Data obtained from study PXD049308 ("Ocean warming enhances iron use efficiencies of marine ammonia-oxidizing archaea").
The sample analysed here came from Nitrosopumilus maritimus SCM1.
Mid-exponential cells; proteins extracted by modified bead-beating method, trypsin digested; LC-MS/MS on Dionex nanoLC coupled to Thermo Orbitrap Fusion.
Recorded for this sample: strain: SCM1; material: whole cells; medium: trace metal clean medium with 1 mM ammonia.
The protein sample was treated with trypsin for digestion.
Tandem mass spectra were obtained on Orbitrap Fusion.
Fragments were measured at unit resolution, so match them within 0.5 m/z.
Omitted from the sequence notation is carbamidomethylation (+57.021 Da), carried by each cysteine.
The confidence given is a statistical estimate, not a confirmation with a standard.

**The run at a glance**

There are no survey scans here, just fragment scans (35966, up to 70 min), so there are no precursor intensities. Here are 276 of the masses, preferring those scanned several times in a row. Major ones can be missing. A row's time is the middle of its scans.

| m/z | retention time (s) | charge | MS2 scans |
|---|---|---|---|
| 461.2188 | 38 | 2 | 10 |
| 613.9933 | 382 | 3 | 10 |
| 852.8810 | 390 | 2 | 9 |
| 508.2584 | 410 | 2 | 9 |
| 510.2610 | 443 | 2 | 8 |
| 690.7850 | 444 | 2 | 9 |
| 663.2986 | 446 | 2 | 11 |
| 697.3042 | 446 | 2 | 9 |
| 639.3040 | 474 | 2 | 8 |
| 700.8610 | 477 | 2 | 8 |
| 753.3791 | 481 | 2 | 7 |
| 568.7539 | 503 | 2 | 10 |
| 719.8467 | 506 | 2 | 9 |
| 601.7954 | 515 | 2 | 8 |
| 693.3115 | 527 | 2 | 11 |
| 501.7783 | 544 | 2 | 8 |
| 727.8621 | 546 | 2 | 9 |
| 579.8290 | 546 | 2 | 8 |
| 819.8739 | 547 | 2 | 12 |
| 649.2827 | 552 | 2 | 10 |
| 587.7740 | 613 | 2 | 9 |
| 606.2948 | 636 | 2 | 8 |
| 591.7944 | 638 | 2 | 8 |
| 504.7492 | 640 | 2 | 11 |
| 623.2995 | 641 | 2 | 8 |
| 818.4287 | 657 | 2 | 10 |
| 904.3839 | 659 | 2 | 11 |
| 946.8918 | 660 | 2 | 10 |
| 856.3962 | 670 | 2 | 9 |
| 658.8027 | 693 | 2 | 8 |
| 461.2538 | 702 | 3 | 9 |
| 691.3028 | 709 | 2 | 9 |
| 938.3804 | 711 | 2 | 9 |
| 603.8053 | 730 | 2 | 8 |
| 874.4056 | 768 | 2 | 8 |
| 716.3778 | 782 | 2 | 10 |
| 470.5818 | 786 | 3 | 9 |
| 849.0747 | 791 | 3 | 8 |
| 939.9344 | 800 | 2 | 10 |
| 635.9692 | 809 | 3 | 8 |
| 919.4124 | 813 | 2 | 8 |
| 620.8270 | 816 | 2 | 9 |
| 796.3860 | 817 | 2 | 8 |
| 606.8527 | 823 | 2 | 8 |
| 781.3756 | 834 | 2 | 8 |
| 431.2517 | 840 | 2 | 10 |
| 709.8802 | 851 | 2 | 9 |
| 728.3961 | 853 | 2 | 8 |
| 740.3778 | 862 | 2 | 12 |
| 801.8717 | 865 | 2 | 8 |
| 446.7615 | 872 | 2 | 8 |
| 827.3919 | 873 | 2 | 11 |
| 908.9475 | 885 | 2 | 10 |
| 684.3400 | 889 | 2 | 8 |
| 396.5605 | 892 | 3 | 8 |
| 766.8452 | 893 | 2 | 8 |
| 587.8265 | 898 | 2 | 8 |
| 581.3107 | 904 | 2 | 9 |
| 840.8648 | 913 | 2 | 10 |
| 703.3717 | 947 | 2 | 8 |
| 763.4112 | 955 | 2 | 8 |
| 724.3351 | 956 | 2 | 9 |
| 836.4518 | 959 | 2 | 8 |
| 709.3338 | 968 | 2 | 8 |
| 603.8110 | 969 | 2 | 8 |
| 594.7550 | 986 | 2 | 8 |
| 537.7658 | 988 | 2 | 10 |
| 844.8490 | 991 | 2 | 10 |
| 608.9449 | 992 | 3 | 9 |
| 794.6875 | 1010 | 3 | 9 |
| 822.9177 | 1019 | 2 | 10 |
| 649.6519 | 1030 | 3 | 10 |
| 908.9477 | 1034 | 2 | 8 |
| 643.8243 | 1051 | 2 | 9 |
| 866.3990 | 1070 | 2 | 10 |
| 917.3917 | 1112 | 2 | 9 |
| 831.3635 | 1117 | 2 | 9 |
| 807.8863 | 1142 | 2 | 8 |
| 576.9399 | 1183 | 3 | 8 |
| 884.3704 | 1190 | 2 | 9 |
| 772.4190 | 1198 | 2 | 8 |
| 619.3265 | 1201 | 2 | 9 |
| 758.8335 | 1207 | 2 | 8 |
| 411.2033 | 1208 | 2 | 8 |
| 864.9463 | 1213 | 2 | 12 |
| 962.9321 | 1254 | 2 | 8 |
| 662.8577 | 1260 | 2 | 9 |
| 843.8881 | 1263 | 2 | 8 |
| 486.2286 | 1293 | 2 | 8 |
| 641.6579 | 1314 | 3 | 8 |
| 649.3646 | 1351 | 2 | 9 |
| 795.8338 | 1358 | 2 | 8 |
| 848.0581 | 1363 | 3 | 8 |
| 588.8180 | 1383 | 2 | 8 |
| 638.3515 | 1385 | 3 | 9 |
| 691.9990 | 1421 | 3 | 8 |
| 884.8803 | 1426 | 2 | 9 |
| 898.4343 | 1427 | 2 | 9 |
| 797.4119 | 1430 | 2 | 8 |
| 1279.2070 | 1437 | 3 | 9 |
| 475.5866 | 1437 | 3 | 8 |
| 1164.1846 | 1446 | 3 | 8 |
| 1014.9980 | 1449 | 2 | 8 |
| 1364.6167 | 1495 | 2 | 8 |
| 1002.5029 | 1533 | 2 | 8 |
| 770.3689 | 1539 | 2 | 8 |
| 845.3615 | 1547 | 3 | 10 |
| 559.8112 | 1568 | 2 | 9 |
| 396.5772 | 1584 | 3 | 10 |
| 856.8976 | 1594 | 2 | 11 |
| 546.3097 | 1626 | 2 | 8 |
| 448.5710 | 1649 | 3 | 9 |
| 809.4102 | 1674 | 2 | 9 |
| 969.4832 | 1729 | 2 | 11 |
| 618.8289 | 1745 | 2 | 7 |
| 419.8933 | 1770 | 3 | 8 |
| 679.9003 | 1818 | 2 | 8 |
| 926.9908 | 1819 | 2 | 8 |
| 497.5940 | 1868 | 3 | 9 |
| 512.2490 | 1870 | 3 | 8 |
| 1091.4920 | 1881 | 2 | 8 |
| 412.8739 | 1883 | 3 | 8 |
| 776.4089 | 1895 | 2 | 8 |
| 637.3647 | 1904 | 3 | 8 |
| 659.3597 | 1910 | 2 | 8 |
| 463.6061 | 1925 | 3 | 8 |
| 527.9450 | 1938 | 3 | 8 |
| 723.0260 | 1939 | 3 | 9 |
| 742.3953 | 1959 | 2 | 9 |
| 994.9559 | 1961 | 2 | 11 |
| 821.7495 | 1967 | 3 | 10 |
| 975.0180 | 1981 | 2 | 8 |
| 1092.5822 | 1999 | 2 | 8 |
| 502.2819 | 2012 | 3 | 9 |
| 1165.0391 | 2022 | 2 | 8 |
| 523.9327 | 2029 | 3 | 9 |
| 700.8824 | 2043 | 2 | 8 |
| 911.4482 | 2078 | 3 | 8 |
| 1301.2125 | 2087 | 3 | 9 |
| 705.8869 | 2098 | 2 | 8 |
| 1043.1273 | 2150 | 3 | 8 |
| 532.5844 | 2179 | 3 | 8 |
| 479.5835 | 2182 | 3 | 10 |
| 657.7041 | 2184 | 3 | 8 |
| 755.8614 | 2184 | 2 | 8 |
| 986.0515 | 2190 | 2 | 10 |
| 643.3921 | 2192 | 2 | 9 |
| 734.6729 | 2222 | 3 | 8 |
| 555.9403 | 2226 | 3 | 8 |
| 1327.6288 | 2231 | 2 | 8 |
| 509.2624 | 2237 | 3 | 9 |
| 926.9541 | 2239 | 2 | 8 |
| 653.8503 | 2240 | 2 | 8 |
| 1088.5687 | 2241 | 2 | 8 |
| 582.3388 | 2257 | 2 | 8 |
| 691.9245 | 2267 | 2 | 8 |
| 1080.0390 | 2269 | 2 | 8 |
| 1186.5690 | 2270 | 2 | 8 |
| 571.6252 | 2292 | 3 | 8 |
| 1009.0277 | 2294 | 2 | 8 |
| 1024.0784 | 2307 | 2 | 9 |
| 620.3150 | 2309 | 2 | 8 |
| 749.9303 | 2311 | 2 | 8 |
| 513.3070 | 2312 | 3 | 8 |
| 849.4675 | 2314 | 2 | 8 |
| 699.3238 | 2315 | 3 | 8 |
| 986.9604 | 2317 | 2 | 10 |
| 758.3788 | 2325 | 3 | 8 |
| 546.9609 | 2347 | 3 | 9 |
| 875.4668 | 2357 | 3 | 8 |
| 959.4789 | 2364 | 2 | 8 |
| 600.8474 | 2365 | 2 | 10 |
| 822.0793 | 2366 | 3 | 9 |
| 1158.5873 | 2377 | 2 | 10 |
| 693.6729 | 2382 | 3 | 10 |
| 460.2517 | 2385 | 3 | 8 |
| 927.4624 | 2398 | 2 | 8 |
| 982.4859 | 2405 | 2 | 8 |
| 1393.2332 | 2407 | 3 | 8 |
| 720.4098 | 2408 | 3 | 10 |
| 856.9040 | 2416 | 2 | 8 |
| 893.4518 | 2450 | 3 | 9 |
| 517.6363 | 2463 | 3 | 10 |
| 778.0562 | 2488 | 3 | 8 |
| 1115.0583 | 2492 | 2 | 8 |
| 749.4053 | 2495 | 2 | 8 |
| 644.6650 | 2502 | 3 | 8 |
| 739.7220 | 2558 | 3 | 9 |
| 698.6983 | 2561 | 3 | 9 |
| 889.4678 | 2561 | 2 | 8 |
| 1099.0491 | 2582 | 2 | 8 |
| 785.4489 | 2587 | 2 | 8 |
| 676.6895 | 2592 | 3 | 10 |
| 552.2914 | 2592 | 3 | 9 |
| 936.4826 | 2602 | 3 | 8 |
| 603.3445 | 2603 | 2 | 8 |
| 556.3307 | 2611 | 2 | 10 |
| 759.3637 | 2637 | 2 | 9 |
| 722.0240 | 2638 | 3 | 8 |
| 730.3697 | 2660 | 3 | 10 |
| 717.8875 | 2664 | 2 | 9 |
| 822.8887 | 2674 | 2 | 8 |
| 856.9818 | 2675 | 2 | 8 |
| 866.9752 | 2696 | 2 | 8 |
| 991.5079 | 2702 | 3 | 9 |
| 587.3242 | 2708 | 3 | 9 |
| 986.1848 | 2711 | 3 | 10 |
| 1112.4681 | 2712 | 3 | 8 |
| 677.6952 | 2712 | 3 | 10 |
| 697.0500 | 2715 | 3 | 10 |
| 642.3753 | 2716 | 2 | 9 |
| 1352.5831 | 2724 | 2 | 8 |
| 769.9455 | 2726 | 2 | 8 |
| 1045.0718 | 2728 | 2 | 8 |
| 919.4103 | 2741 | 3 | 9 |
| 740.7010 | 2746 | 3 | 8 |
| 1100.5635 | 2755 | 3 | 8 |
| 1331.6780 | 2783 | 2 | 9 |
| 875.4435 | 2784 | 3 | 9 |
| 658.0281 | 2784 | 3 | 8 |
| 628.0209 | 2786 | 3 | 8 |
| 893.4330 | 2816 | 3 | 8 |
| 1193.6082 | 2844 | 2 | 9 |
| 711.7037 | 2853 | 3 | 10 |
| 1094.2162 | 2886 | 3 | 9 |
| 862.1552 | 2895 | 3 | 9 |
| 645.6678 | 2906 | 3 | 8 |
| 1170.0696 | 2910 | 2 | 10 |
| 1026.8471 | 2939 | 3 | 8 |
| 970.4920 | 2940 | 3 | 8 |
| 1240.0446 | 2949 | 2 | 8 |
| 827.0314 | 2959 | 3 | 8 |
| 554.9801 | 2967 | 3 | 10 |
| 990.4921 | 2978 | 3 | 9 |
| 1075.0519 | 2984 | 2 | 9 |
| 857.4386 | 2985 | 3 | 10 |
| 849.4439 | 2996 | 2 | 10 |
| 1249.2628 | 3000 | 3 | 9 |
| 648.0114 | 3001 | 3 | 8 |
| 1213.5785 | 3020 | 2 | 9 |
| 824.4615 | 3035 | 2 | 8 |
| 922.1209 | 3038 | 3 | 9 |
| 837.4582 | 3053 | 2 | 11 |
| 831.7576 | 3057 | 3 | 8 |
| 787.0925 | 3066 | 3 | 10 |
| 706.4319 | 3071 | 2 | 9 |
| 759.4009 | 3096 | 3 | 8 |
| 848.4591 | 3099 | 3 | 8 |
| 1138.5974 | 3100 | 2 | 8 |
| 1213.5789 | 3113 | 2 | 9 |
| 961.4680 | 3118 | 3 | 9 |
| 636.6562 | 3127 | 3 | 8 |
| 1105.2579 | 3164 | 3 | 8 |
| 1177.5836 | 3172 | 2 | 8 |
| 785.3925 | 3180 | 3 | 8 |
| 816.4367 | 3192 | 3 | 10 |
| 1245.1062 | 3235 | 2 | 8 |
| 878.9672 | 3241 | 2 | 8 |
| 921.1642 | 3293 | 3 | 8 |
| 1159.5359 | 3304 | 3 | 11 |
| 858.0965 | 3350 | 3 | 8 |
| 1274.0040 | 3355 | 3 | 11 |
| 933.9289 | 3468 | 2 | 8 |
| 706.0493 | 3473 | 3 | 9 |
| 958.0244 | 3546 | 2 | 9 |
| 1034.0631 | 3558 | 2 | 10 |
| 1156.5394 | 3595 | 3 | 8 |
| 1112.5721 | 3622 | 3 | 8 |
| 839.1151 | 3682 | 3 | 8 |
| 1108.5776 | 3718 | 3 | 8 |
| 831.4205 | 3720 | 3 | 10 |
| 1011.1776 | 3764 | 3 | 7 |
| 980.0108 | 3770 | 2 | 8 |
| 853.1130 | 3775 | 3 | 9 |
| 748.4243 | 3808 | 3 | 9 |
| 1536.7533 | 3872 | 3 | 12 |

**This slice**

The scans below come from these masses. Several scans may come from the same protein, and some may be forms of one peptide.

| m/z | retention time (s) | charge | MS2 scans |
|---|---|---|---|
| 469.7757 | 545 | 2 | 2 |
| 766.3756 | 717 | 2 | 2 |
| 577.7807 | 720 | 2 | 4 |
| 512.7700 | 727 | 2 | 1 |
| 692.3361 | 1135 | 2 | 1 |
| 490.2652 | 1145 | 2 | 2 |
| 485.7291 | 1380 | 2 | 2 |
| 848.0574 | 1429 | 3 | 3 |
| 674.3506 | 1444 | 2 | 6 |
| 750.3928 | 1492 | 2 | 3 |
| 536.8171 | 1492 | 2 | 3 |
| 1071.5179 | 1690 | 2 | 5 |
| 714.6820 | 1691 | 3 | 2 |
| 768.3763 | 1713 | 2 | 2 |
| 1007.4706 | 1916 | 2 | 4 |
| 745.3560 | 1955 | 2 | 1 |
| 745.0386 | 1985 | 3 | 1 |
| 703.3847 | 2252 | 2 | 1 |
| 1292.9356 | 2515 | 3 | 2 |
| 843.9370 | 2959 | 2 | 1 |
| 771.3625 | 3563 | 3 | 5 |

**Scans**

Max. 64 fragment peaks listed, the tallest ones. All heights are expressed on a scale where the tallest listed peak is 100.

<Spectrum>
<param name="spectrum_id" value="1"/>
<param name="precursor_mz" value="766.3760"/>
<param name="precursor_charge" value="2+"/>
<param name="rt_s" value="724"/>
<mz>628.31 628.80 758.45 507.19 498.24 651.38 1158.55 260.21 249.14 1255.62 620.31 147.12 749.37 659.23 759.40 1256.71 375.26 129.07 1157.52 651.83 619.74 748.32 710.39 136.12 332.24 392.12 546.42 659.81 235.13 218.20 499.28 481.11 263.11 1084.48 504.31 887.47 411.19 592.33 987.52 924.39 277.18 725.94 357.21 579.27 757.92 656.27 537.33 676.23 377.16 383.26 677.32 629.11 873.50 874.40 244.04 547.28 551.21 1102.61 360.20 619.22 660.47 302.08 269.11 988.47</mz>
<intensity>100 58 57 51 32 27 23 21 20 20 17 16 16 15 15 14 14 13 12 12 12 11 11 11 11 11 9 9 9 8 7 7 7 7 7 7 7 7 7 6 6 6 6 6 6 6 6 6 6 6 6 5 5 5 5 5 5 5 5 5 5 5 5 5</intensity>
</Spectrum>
Peptide candidates:
1) YLPGNNDPDTINAK (0.99)
Source protein: Uncharacterized protein (Nmar_0895, A9A280)
Peak identities:
628.31,y12(2+)
758.45,y7
1158.55,y11
249.14,a2
1255.62,y12
147.12,y1
659.23,b6
759.40,y7 iso1
1256.71,y12 iso1
129.07,y1-H2O
332.24,y3
546.42,y5
218.20,y2
1084.48,y10-NH3
987.52,y9
277.18,b2
357.21,b3-NH3
873.50,y8
551.21,y10(2+)
988.47,y9 iso1

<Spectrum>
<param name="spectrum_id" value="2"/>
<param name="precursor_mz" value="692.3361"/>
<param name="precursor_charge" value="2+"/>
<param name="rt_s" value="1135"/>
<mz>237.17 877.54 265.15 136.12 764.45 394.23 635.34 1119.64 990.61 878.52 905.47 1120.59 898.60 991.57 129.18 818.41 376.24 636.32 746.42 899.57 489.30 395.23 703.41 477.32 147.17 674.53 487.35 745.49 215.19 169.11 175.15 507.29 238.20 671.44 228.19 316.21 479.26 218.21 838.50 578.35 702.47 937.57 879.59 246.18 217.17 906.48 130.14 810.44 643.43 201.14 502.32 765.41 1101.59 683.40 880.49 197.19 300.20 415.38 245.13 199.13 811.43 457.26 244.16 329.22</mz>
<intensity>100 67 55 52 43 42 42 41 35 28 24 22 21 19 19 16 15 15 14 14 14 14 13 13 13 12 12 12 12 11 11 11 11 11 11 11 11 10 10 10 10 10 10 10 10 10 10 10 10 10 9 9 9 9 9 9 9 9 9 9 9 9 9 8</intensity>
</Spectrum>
Peptide candidates:
1) TYEILEGTTNDK (0.99)
Source protein: Ion transport protein (Nmar_1005, A9A3G9)
Peak identities:
237.17,a2
877.54,y8
265.15,b2
136.12,Imm-Y
764.45,y7
394.23,b3
635.34,y6
1119.64,y10
990.61,y9
878.52,y8 iso1
1120.59,y10 iso1
991.57,y9 iso1
129.18,y1-H2O
376.24,y3 or b3-H2O
636.32,y6 iso1
746.42,y7-H2O
489.30,b4-H2O
395.23,b3 iso1
477.32,y4
147.17,y1
507.29,b4
479.26,a4
578.35,y5
765.41,y7 iso1
1101.59,y10-H2O
683.40,p-H2O(2+)
244.16,y2-H2O

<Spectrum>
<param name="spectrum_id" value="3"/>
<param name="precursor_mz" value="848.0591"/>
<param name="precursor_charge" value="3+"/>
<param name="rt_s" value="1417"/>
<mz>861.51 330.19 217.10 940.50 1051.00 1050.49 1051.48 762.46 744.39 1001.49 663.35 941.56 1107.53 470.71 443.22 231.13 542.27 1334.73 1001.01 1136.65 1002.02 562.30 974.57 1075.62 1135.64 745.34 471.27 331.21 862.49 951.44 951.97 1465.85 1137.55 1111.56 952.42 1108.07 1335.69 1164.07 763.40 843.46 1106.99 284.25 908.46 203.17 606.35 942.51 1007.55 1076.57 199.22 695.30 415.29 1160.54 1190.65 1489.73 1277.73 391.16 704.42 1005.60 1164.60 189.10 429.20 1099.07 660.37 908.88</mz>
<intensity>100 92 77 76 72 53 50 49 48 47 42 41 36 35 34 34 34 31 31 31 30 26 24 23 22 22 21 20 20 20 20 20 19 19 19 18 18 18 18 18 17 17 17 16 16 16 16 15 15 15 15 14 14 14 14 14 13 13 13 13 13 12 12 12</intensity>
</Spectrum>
Peptide candidates:
1) SELIVVSGHYDCAGNPVSDEEHK (0.99)
Source protein: Uncharacterized protein (Nmar_0571, A9A254)
Peak identities:
330.19,b3
217.10,b2
940.50,y8
1050.49,y19(2+)
744.39,y6
941.56,y8 iso1
470.71,y8(2+)
443.22,b4
542.27,y4
1001.01,y18(2+) or b19(2+)
745.34,y6 iso1
951.44,y17(2+)
1111.56,y10
843.46,y7
1106.99,y20(2+)
284.25,y2
415.29,a4
189.10,a2

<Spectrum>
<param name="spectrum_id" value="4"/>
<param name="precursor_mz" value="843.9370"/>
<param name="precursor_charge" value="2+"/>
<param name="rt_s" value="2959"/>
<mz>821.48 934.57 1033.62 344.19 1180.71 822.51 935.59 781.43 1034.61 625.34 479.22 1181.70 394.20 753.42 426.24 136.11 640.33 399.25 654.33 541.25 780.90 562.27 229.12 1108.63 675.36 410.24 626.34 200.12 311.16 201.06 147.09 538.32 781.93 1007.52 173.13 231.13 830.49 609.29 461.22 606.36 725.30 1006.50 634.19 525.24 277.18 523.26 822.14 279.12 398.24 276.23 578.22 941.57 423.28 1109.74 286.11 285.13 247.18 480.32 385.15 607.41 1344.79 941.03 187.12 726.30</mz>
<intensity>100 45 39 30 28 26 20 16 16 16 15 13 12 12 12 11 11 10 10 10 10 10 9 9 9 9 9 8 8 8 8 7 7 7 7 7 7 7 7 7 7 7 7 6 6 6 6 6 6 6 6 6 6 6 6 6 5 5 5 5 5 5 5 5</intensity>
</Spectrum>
Peptide candidates:
1) LDDYFVIPVSDYLK (0.99)
Source protein: DNA primase large subunit PriL (priL, A9A556)
Peak identities:
821.48,y7
934.57,y8
1033.62,y9
344.19,b3
1180.71,y10
935.59,y8 iso1
1034.61,y9 iso1
625.34,y5
479.22,a4
1181.70,y10 iso1
753.42,b6
136.11,Imm-Y
654.33,b5
229.12,b2
147.09,y1
538.32,y4
725.30,a6
423.28,y3

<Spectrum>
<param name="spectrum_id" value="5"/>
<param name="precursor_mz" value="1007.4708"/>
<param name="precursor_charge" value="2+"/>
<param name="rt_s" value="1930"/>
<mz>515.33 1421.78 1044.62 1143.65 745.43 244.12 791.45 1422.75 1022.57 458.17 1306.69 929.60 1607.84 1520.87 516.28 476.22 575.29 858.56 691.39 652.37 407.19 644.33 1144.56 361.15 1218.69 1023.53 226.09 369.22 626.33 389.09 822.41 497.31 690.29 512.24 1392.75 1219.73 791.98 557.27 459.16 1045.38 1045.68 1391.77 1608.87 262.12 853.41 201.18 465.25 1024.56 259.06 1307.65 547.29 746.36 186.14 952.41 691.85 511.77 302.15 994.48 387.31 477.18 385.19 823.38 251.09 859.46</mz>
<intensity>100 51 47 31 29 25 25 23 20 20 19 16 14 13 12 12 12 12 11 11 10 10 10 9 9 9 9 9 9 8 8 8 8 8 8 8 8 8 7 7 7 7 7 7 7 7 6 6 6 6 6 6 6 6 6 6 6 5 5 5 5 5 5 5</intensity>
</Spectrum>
Peptide candidates:
1) ENYSVDYVDAITEPGVDK (0.99)
Source protein: Uncharacterized protein (Nmar_0571, A9A254)
Peak identities:
515.33,y5
1421.78,y13
1044.62,y10
1143.65,y11
745.43,y7
244.12,b2
1422.75,y13 iso1
1306.69,y12
929.60,y9
1607.84,y15
1520.87,y14
516.28,y5 iso1
476.22,b4-H2O
575.29,b5-H2O
858.56,y8
691.39,b6-NH3
407.19,b3
644.33,y6
1144.56,y11 iso1
361.15,y3
226.09,b2-H2O
626.33,y6-H2O
389.09,b3-H2O
497.31,y5-H2O
690.29,b6-H2O
1608.87,y15 iso1
262.12,y2
853.41,b7-H2O
465.25,y9(2+)
1307.65,y12 iso1
746.36,y7 iso1
952.41,b8-H2O
859.46,y8 iso1

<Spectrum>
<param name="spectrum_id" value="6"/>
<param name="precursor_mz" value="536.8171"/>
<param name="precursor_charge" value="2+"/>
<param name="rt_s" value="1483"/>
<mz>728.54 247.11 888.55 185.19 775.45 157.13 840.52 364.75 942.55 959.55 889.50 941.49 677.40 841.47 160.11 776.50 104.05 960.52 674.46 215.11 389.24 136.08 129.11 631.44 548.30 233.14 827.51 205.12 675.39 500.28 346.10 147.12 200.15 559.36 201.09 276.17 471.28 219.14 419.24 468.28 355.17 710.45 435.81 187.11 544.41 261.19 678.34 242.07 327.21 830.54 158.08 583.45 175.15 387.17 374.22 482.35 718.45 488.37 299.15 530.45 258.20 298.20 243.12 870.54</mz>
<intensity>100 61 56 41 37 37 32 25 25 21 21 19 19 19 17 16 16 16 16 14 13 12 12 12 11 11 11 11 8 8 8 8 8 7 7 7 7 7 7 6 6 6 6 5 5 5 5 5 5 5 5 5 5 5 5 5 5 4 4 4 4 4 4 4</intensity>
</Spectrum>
Peptide candidates:
1) LALTDAVIEK (0.99)
Source protein: Transcription initiation factor IIB (tfb, A9A3F1)
Peak identities:
888.55,y8
185.19,b2
775.45,y7
157.13,a2
942.55,y9-NH3
959.55,y9
889.50,y8 iso1
941.49,y9-H2O
776.50,y7 iso1
960.52,y9 iso1
674.46,y6
389.24,y3
129.11,y1-H2O
675.39,y6 iso1
147.12,y1
559.36,y5
276.17,y2
488.37,y4
258.20,y2-H2O
298.20,b3
870.54,y8-H2O

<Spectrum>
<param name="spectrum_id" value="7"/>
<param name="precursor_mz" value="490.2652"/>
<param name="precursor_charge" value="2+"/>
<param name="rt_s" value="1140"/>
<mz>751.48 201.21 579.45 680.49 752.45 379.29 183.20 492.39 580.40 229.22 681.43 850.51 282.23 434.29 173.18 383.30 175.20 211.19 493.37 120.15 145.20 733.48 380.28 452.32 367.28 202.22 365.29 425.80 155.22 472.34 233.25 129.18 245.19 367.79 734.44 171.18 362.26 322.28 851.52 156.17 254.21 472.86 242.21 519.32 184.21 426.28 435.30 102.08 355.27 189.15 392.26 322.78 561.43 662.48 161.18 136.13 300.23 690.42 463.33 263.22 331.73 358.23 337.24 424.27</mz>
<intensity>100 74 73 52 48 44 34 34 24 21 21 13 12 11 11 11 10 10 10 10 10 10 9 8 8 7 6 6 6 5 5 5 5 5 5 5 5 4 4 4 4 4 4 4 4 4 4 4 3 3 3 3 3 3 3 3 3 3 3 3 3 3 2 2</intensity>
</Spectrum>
Peptide candidates:
1) EVATSLGFR (0.99)
Source protein: Ribosomal protein S14 (Nmar_0796, A9A5I1)
Peak identities:
751.48,y7
201.21,a2
579.45,y5
680.49,y6
752.45,y7 iso1
379.29,y3
492.39,y4
580.40,y5 iso1
229.22,b2
681.43,y6 iso1
850.51,y8
282.23,b3-H2O
383.30,b4-H2O
175.20,y1
211.19,b2-H2O
493.37,y4 iso1
120.15,Imm-F
733.48,y7-H2O
380.28,y3 iso1
425.80,y8(2+)
362.26,y3-NH3
322.28,y2
851.52,y8 iso1
102.08,a1
561.43,y5-H2O
662.48,y6-H2O
300.23,b3

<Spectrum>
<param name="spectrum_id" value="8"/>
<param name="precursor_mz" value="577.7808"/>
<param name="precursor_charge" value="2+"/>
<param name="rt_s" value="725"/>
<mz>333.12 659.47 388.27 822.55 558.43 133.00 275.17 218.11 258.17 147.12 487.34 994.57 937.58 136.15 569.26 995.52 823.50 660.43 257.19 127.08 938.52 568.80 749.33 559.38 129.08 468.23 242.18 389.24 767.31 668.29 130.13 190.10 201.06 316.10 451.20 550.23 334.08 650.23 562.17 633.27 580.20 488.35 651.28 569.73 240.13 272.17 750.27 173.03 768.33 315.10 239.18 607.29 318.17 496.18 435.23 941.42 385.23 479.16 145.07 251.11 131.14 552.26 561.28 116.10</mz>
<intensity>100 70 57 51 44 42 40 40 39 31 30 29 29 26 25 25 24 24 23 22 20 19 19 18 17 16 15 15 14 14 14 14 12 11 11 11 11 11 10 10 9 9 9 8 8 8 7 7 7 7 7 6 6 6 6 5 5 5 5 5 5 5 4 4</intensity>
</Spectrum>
Peptide candidates:
1) CGDYTAVIQK (0.99)
Source protein: Ribosomal protein S14 (Nmar_0796, A9A5I1)
Peak identities:
333.12,b3
659.47,y6
388.27,y3
822.55,y7
558.43,y5
133.00,a1
275.17,y2
218.11,b2
258.17,y2-NH3
147.12,y1
487.34,y4
994.57,y9
937.58,y8
136.15,Imm-Y
823.50,y7 iso1
660.43,y6 iso1
257.19,y2-H2O
938.52,y8 iso1
568.80,p-H2O(2+)
749.33,b7-H2O
559.38,y5 iso1
129.08,y1-H2O
468.23,a4
389.24,y3 iso1
767.31,b7
668.29,b6
190.10,a2
650.23,b6-H2O
488.35,y4 iso1
750.27,b7-H2O iso1
768.33,b7 iso1
315.10,b3-H2O
496.18,b4
479.16,b4-NH3

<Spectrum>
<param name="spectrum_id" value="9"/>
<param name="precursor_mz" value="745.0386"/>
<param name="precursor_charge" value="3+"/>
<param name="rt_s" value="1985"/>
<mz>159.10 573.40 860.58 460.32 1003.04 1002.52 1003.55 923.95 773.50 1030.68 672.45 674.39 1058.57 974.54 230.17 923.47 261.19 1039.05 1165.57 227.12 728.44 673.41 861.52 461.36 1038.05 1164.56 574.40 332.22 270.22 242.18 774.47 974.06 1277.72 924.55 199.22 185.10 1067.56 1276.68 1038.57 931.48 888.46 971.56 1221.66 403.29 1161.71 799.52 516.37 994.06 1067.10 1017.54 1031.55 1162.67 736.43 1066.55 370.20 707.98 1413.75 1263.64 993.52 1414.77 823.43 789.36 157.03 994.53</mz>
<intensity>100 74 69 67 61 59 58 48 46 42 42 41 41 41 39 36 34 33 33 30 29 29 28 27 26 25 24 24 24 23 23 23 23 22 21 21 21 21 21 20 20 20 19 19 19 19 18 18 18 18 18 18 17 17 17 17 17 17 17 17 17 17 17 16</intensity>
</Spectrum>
Peptide candidates:
1) TGAGTSLTMHDMGLSTVIGAANK (0.99)
Source protein: Transcription initiation factor IIB (tfb, A9A3F1)
Peak identities:
159.10,b2
573.40,y6
860.58,y9
460.32,y5
1002.52,y20(2+)
923.95,y18(2+)
773.50,y8
1030.68,y11
672.45,y7
230.17,b3
261.19,y2
861.52,y9 iso1
461.36,y5 iso1
1038.05,y21(2+)
574.40,y6 iso1
332.22,y3
774.47,y8 iso1
974.06,y19(2+)
1276.68,y13
403.29,y4
1161.71,y12
1031.55,y11 iso1
1162.67,y12 iso1
1066.55,y22(2+)
370.20,b5-H2O
1413.75,y14
993.52,y20-H2O(2+)
1414.77,y14 iso1
823.43,y16(2+)

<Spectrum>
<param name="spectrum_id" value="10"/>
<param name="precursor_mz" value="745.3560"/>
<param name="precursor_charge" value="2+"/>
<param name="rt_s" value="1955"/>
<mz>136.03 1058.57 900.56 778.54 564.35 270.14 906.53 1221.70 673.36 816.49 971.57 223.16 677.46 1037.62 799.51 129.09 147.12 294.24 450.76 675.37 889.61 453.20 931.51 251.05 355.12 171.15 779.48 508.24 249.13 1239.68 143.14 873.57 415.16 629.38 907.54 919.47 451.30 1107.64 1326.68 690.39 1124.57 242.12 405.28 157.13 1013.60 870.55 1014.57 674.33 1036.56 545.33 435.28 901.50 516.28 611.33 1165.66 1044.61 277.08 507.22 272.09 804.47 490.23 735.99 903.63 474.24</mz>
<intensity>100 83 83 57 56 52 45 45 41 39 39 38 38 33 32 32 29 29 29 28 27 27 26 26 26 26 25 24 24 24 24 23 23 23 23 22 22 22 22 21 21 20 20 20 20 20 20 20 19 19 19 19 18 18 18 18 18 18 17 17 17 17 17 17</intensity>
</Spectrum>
Peptide candidates:
1) YSDSMQTLGNVFK (0.99)
Source protein: Ion transport protein (Nmar_1005, A9A3G9)
Peak identities:
778.54,y7
564.35,y5
906.53,y8
223.16,a2
677.46,y6
1037.62,y9
129.09,y1-H2O
147.12,y1
294.24,y2
453.20,b4
251.05,b2
779.48,y7 iso1
1239.68,y11
907.54,y8 iso1
1326.68,y12
1124.57,y10
507.22,y4
490.23,y4-NH3

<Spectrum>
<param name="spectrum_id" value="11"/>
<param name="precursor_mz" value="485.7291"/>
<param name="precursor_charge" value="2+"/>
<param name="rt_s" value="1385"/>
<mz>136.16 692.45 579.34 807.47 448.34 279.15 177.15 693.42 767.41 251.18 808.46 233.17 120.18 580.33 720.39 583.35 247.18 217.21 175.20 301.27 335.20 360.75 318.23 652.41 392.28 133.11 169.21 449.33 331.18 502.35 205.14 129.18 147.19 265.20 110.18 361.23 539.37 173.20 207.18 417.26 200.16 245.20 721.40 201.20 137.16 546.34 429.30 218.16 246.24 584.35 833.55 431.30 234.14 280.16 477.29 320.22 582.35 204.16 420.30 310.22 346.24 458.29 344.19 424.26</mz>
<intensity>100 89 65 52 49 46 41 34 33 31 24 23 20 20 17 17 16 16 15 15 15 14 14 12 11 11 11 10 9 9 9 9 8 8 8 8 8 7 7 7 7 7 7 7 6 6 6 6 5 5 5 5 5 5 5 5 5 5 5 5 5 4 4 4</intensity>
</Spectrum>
Peptide candidates:
1) YDLMICR (0.99)
Source protein: Ribosomal protein S14 (Nmar_0796, A9A5I1)
Peak identities:
692.45,y5
579.34,y4
807.47,y6
448.34,y3
279.15,b2
693.42,y5 iso1
251.18,a2
808.46,y6 iso1
580.33,y4 iso1
175.20,y1
335.20,y2
318.23,y2-NH3
392.28,b3
449.33,y3 iso1
431.30,y3-NH3

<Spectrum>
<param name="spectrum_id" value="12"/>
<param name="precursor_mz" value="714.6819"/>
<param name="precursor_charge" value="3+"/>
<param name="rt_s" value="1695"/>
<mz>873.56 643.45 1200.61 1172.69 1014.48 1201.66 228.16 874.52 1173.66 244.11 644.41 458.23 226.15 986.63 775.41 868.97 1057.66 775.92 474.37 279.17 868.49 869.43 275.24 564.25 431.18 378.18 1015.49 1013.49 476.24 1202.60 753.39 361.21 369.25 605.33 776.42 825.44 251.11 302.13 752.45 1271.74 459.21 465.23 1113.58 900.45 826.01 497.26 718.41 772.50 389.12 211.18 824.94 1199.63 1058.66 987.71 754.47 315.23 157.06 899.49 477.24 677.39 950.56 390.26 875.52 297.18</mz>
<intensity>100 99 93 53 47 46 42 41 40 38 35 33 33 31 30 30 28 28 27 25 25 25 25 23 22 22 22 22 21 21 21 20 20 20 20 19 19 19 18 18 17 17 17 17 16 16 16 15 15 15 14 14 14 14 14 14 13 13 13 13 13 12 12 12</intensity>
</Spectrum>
Against scan 5, the neutral mass is about 128.10 Da heavier. Recurring here: that scan's b2. Moved by the same mass: that scan's y2 to 390.26 (y3 here), y5 to 643.45 (y6 here), y6 to 772.50 (y7 here), y7 to 873.56 (y8 here), y8 to 986.63 (y9 here).
Peptide candidates:
1) ENYSVDYVDAITEPGVDKK (0.99)
Source protein: Uncharacterized protein (Nmar_0571, A9A254)
Peak identities:
873.56,y8
643.45,y6
1172.69,y11
874.52,y8 iso1
1173.66,y11 iso1
244.11,b2
644.41,y6 iso1
226.15,b2-H2O
986.63,y9
775.41,y14(2+)
1057.66,y10
275.24,y2
476.24,b4-H2O
1271.74,y12
772.50,y7
389.12,b3-H2O
824.94,y15(2+)
1058.66,y10 iso1
987.71,y9 iso1
390.26,y3

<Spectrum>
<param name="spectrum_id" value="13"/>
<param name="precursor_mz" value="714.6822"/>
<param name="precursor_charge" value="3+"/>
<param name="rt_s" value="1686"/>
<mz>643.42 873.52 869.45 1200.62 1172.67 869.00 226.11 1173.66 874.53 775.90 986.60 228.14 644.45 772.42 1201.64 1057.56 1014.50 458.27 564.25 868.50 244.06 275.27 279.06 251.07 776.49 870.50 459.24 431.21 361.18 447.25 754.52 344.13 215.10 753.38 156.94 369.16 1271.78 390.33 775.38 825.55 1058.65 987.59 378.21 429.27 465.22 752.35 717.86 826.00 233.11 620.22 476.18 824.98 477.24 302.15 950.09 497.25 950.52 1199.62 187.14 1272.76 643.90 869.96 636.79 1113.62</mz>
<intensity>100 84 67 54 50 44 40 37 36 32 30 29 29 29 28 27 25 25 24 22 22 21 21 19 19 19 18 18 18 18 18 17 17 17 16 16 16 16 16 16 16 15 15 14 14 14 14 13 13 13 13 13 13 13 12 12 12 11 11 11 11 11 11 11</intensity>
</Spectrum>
The same precursor as scan 12 and at about the same time. Shared peaks include scan 12's y7, y8, y9, y10, y11, y12, y14(2+) and y15(2+).
Peptide candidates:
1) ENYSVDYVDAITEPGVDKK (0.99)
Source protein: Uncharacterized protein (Nmar_0571, A9A254)
Peak identities:
643.42,y6
873.52,y8
1172.67,y11
226.11,b2-H2O
1173.66,y11 iso1
874.53,y8 iso1
986.60,y9
772.42,y7
1057.56,y10
868.50,y16(2+)
244.06,b2
275.27,y2
1271.78,y12
390.33,y3
775.38,y14(2+)
1058.65,y10 iso1
987.59,y9 iso1
717.86,y13(2+)
476.18,b4-H2O
824.98,y15(2+)
950.09,y17(2+)
1272.76,y12 iso1

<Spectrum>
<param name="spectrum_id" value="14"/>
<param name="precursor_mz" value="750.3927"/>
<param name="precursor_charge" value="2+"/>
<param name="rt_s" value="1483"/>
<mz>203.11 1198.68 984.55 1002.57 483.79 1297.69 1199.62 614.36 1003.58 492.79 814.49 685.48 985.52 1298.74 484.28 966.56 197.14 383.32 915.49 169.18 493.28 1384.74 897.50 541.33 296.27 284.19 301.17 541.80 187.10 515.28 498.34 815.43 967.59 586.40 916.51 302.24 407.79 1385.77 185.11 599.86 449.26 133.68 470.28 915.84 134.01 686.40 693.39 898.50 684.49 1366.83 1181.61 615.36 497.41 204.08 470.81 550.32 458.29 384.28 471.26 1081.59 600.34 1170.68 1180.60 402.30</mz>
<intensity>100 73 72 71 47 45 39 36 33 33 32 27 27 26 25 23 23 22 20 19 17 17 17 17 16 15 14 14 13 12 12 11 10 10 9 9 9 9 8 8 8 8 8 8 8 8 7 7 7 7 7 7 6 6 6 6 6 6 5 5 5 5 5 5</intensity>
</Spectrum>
Peptide candidates:
1) HYTLVAETSPVVSP (0.99)
Source protein: Uncharacterized protein (Nmar_0457, A9A167)
Peak identities:
203.11,y2
1198.68,b11
984.55,b9-H2O
1002.57,b9
1297.69,b12
614.36,b5
1003.58,b9 iso1
814.49,b7
685.48,b6
985.52,y10
1298.74,b12 iso1
383.32,y4-H2O
915.49,b8
1384.74,b13
897.50,b8-H2O
284.19,y3-H2O
301.17,b2
515.28,b4
498.34,y5
815.43,y8
586.40,a5
302.24,y3
407.79,b7(2+)
1385.77,b13 iso1
185.11,y2-H2O
599.86,b11(2+)
1366.83,b13-H2O
615.36,b5 iso1
497.41,b4-H2O
550.32,b10(2+)
458.29,b8(2+)
1081.59,b10-H2O
1170.68,a11
1180.60,b11-H2O
402.30,b3

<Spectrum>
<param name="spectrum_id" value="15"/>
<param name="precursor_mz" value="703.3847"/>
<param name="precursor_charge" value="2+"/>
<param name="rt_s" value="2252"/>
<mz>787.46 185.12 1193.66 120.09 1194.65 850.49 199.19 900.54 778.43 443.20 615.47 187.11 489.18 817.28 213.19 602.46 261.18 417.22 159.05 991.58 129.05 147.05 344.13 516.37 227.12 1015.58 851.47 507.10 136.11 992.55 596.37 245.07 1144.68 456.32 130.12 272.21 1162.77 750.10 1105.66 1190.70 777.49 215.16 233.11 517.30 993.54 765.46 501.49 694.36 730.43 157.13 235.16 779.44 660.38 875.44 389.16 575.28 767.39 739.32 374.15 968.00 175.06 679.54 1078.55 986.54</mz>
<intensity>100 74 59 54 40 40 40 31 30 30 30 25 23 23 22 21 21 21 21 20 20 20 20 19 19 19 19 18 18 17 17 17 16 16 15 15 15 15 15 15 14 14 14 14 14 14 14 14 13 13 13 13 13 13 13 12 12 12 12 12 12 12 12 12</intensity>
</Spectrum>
Peptide candidates:
1) VIDDLFSVQIEK (0.99)
Source protein: DNA primase large subunit PriL (priL, A9A556)
Peak identities:
185.12,a2
1193.66,y10
120.09,Imm-F
1194.65,y10 iso1
850.49,y7
443.20,b4
213.19,b2
129.05,y1-H2O
147.05,y1
851.47,y7 iso1
517.30,y4
694.36,p-H2O(2+)
389.16,y3
1078.55,y9

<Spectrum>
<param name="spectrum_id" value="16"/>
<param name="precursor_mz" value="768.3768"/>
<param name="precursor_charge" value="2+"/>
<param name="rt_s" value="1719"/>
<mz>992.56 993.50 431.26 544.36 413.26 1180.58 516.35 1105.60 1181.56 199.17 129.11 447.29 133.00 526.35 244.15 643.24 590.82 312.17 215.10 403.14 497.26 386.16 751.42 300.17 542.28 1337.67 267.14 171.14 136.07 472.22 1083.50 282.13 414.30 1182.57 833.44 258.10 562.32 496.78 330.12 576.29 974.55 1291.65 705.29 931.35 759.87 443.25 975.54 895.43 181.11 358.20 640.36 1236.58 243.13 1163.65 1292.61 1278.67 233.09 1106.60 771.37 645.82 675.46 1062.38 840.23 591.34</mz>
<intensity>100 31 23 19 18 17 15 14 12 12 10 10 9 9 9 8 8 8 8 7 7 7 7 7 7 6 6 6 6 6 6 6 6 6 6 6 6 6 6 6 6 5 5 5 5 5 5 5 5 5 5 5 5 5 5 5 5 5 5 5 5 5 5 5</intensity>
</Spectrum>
Peptide candidates:
1) TPTMIPGFEDSVNK (0.98)
Source protein: DNA primase large subunit PriL (priL, A9A556)
Peak identities:
992.56,y9
993.50,y9 iso1
431.26,b4
544.36,b5
413.26,b4-H2O
516.35,a5
1105.60,y10
199.17,b2
129.11,y1-H2O
447.29,y4
526.35,b5-H2O
244.15,y2-NH3
300.17,b3
1337.67,y12
171.14,a2
282.13,b3-H2O
414.30,b4-H2O iso1
562.32,y5
496.78,y9(2+)
895.43,y8
181.11,b2-H2O
1236.58,y11
243.13,y2-H2O
1106.60,y10 iso1

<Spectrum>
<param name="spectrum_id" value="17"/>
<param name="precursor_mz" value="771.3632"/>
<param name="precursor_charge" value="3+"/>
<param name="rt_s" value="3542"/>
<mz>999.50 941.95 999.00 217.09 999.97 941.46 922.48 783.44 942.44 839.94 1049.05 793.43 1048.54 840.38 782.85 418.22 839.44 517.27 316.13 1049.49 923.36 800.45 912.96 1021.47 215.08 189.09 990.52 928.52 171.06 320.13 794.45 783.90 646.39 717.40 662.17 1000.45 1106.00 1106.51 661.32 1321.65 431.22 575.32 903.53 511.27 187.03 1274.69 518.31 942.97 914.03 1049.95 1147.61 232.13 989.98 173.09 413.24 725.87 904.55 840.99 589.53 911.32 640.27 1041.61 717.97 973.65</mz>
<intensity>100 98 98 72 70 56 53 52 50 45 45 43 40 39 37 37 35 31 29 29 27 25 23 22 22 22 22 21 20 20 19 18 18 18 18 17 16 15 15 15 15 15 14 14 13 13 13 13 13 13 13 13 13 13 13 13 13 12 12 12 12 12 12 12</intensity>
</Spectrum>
Peptide candidates:
1) TDVDGFINEGDKVEFEVGEGR (0.99)
Source protein: Cold-shock DNA-binding domain protein (Nmar_0527, A9A210)
Peak identities:
941.95,y17(2+)
999.00,y18(2+)
217.09,b2
922.48,y8
793.43,y7
1048.54,y19(2+) or b10
782.85,y14(2+)
418.22,y4
839.44,y15(2+)
517.27,y5
316.13,b3
923.36,y8 iso1
912.96,y16(2+)
1021.47,y9
215.08,y2-NH3
189.09,a2
794.45,y7 iso1
646.39,y6 or b12(2+)
1106.00,y20(2+)
661.32,y12(2+)
1321.65,y12
431.22,b4
575.32,y10(2+)
511.27,y9(2+)
518.31,y5 iso1
232.13,y2
989.98,y18-H2O(2+)
413.24,b4-H2O
725.87,y13(2+)

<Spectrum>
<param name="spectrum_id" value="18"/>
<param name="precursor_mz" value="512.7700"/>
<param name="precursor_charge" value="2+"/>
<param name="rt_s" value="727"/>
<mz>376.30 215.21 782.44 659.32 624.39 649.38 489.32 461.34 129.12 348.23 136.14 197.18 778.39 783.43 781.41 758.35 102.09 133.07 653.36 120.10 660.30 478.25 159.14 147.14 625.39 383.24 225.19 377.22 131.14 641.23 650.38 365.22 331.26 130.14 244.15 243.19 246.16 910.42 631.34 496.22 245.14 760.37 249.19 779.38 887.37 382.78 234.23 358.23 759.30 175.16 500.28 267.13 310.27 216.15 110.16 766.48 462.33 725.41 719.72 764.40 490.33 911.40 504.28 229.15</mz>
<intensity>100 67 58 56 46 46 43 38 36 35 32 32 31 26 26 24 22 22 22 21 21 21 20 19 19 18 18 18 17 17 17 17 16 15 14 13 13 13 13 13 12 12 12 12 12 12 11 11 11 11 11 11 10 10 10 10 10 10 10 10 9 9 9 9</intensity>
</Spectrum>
Peptide candidates:
1) ELGTYINSK (0.99)
Source protein: DNA primase large subunit PriL (priL, A9A556)
Peak identities:
215.21,a2
782.44,y7
624.39,y5
461.34,y4
129.12,y1-H2O
348.23,y3
136.14,Imm-Y
783.43,y7 iso1
102.09,a1
147.14,y1
625.39,y5 iso1
383.24,b4-H2O
225.19,b2-H2O
243.19,b2
234.23,y2
462.33,y4 iso1
725.41,y6
764.40,y7-H2O

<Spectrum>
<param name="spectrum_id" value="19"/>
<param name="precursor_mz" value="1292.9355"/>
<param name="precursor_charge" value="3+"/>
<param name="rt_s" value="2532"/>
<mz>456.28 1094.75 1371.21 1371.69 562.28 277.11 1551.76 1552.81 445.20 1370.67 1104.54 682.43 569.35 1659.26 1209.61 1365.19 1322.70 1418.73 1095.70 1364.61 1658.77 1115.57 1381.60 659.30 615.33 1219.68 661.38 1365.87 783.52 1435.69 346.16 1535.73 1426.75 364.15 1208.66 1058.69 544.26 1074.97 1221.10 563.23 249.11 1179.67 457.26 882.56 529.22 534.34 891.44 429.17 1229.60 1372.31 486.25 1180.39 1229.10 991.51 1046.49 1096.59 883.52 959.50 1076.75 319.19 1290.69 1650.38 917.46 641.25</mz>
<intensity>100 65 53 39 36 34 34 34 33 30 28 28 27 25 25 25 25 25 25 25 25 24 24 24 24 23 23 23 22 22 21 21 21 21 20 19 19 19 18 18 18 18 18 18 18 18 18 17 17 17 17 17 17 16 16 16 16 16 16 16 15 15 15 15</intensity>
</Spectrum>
Peptide candidates:
1) FESVVDMTVEPSSPHIDDGALVGIENENYAVNEDGK (0.90)
Source protein: Uncharacterized protein (Nmar_0457, A9A167)
Peak identities:
562.28,y5 or b5
277.11,b2
1551.76,y14
1552.81,y14 iso1
445.20,b4-H2O
1364.61,y12-NH3
1381.60,y12
659.30,b6-H2O
661.38,y6
346.16,b3-H2O
364.15,b3
544.26,b5-H2O or y5-H2O
249.11,a2
882.56,y16(2+)
534.34,a5
891.44,b8-H2O
319.19,y3

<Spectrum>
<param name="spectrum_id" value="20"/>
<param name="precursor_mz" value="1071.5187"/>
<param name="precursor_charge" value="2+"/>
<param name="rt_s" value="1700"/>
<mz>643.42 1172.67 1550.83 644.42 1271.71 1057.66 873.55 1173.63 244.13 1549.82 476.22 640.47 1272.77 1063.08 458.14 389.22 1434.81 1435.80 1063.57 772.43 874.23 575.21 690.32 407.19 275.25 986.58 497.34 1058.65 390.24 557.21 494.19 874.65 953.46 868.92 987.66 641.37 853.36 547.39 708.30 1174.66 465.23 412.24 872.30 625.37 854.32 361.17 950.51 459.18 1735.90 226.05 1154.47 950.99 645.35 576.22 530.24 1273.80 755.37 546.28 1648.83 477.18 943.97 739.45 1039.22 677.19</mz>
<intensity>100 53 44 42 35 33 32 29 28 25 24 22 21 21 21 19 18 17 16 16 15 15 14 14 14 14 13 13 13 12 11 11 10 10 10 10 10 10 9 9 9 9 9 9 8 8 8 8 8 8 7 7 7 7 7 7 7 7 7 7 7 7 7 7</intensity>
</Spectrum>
The same neutral mass as scan 12, in a different charge state and at about the same time. Recurring here: scan 12's y2, y6, y7, y8, y9, y10, y11 and y12.
Peptide candidates:
1) ENYSVDYVDAITEPGVDKK (0.99)
Source protein: Uncharacterized protein (Nmar_0571, A9A254)
Peak identities:
643.42,y6
1172.67,y11
644.42,y6 iso1
1271.71,y12
1057.66,y10
873.55,y8
1173.63,y11 iso1
244.13,b2
1549.82,y14
476.22,b4-H2O
1272.77,y12 iso1
389.22,b3-H2O
1434.81,y13
1435.80,y13 iso1
772.43,y7
575.21,b5-H2O
690.32,b6-H2O
407.19,b3
275.25,y2
986.58,y9
1058.65,y10 iso1
494.19,b4
953.46,b8-NH3
987.66,y9 iso1
853.36,b7-H2O
708.30,b6
625.37,y6-H2O
226.05,b2-H2O
755.37,y7-NH3
546.28,y5
1648.83,y15

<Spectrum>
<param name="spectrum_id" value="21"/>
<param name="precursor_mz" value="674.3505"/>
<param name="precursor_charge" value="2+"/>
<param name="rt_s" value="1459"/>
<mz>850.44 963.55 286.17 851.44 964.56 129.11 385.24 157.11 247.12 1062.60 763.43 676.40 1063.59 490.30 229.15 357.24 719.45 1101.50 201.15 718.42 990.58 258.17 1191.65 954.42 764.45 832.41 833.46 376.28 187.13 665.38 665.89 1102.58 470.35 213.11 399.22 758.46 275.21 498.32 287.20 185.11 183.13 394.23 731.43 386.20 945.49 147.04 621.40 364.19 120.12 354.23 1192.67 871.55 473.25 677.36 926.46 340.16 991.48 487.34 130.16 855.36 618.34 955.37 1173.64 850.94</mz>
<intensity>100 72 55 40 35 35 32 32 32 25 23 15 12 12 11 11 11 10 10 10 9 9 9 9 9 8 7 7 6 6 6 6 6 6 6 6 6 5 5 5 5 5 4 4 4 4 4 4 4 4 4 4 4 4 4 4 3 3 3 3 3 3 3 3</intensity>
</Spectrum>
Peptide candidates:
1) GVEVISSWNTGAK (0.99)
Source protein: Uncharacterized protein (Nmar_0571, A9A254)
Peak identities:
850.44,y8
963.55,y9
286.17,b3
964.56,y9 iso1
129.11,a2
385.24,b4
157.11,b2
1062.60,y10
763.43,y7
676.40,y6
1063.59,y10 iso1
490.30,y5
357.24,a4
201.15,y2-NH3
258.17,a3 or y3-NH3
1191.65,y11
954.42,b9-H2O
764.45,y7 iso1
832.41,y8-H2O
376.28,y4
665.38,p-H2O(2+)
470.35,a5
275.21,y3
498.32,b5
386.20,b4 iso1
945.49,y9-H2O
147.04,y1
1192.67,y11 iso1
677.36,y6 iso1
955.37,b9-H2O iso1

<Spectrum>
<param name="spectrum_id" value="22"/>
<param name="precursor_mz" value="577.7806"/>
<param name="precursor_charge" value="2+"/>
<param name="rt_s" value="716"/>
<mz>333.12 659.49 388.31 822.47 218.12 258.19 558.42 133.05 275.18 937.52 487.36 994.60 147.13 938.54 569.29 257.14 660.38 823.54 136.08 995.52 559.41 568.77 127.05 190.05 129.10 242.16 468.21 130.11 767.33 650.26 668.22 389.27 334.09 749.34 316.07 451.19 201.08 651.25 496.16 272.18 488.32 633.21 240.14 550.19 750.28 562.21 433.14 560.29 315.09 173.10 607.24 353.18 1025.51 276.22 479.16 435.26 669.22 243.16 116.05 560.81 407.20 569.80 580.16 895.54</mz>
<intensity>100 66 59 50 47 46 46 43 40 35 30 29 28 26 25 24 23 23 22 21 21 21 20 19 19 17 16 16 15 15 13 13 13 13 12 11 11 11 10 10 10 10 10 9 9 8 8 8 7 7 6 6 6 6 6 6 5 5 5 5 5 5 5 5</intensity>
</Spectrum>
The same precursor as scan 8 and at about the same time. The peaks in common include scan 8's y2, y3, y4, y5, y6, y7, y8 and y9.
Peptide candidates:
1) CGDYTAVIQK (0.99)
Source protein: Ribosomal protein S14 (Nmar_0796, A9A5I1)
Peak identities:
333.12,b3
659.49,y6
388.31,y3
822.47,y7
218.12,b2
258.19,y2-NH3
558.42,y5
133.05,a1
275.18,y2
937.52,y8
487.36,y4
994.60,y9
147.13,y1
938.54,y8 iso1
257.14,y2-H2O
660.38,y6 iso1
823.54,y7 iso1
136.08,Imm-Y
995.52,y9 iso1
559.41,y5 iso1
568.77,p-H2O(2+)
190.05,a2
129.10,y1-H2O
468.21,a4
767.33,b7
650.26,b6-H2O
668.22,b6
389.27,y3 iso1
749.34,b7-H2O
496.16,b4
488.32,y4 iso1
315.09,b3-H2O
479.16,b4-NH3
669.22,b6 iso1
580.16,b5-NH3

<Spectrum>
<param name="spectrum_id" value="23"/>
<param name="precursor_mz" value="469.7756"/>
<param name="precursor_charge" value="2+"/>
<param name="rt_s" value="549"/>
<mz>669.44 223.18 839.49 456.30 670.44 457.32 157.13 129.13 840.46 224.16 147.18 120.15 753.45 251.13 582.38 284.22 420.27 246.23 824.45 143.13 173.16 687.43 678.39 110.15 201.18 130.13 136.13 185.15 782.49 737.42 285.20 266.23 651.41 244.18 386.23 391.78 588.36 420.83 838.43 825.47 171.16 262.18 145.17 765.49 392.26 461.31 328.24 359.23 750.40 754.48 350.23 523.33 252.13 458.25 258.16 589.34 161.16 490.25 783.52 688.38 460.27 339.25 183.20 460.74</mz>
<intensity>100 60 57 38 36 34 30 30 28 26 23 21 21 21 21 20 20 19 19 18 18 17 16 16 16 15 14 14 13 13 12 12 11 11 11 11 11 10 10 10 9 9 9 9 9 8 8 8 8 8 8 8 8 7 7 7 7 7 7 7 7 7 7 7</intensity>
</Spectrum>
Peptide candidates:
1) VGISINAHK (0.99)
Source protein: Uncharacterized protein (Nmar_0571, A9A254)
Peak identities:
669.44,y6
839.49,y8
670.44,y6 iso1
157.13,b2
129.13,a2
840.46,y8 iso1
147.18,y1
582.38,y5
284.22,y2
420.27,y8(2+)
110.15,Imm-H
782.49,y7
266.23,y2-H2O
651.41,y6-H2O
391.78,y7(2+)
765.49,y7-NH3
783.52,y7 iso1
339.25,b4-H2O
460.74,p-H2O(2+)

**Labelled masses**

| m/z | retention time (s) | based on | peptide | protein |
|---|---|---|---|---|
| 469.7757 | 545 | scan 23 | VGISINAHK | Uncharacterized protein (A9A254) |
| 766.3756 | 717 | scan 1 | YLPGNNDPDTINAK | Uncharacterized protein (A9A280) |
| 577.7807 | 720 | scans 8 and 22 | CGDYTAVIQK | Ribosomal protein S14 (A9A5I1) |
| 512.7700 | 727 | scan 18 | ELGTYINSK | priL |
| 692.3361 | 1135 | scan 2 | TYEILEGTTNDK | Ion transport protein (A9A3G9) |
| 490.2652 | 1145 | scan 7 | EVATSLGFR | Ribosomal protein S14 (A9A5I1) |
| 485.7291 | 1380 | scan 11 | YDLMICR | Ribosomal protein S14 (A9A5I1) |
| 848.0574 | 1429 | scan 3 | SELIVVSGHYDCAGNPVSDEEHK | Uncharacterized protein (A9A254) |
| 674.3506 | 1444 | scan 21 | GVEVISSWNTGAK | Uncharacterized protein (A9A254) |
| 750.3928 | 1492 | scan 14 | HYTLVAETSPVVSP | Uncharacterized protein (A9A167) |
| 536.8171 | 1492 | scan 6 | LALTDAVIEK | tfb |
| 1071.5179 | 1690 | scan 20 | ENYSVDYVDAITEPGVDKK | Uncharacterized protein (A9A254) |
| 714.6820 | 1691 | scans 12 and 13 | ENYSVDYVDAITEPGVDKK | Uncharacterized protein (A9A254) |
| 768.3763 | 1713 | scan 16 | TPTMIPGFEDSVNK | priL |
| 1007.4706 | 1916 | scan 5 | ENYSVDYVDAITEPGVDK | Uncharacterized protein (A9A254) |
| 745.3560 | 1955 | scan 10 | YSDSMQTLGNVFK | Ion transport protein (A9A3G9) |
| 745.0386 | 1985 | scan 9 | TGAGTSLTMHDMGLSTVIGAANK | tfb |
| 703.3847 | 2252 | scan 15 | VIDDLFSVQIEK | priL |
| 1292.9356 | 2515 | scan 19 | FESVVDMTVEPSSPHIDDGALVGIENENYAVNEDGK | Uncharacterized protein (A9A167) |
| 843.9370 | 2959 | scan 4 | LDDYFVIPVSDYLK | priL |
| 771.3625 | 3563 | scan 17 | TDVDGFINEGDKVEFEVGEGR | Cold-shock DNA-binding domain protein (A9A210) |

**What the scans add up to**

- Scans 2 and 10: 2 peptides of Ion transport protein (Nmar_1005, A9A3G9). These scans cover residues 9-20 and 139-151 of its 267 residues.
- Scans 3, 5, 12, 13, 20, 21 and 23: 5 peptides of Uncharacterized protein (Nmar_0571, A9A254). These scans cover residues 27-45, 59-90 and 96-108 of its 123 residues.
- Scans 4, 15, 16 and 18: 4 peptides of DNA primase large subunit PriL (priL, A9A556). These scans cover residues 130-155, 191-199 and 205-218 of its 341 residues.
- Scans 6 and 9: 2 peptides of Transcription initiation factor IIB (tfb, A9A3F1). These scans cover residues 74-96 and 145-154 of its 315 residues.
- Scans 7, 8, 11 and 22: 3 peptides of Ribosomal protein S14 (Nmar_0796, A9A5I1). These scans cover residues 27-43 and 48-56 of its 59 residues.
- Scans 14 and 19: 2 peptides of Uncharacterized protein (Nmar_0457, A9A167). These scans cover residues 37-72 and 74-87 of its 87 residues.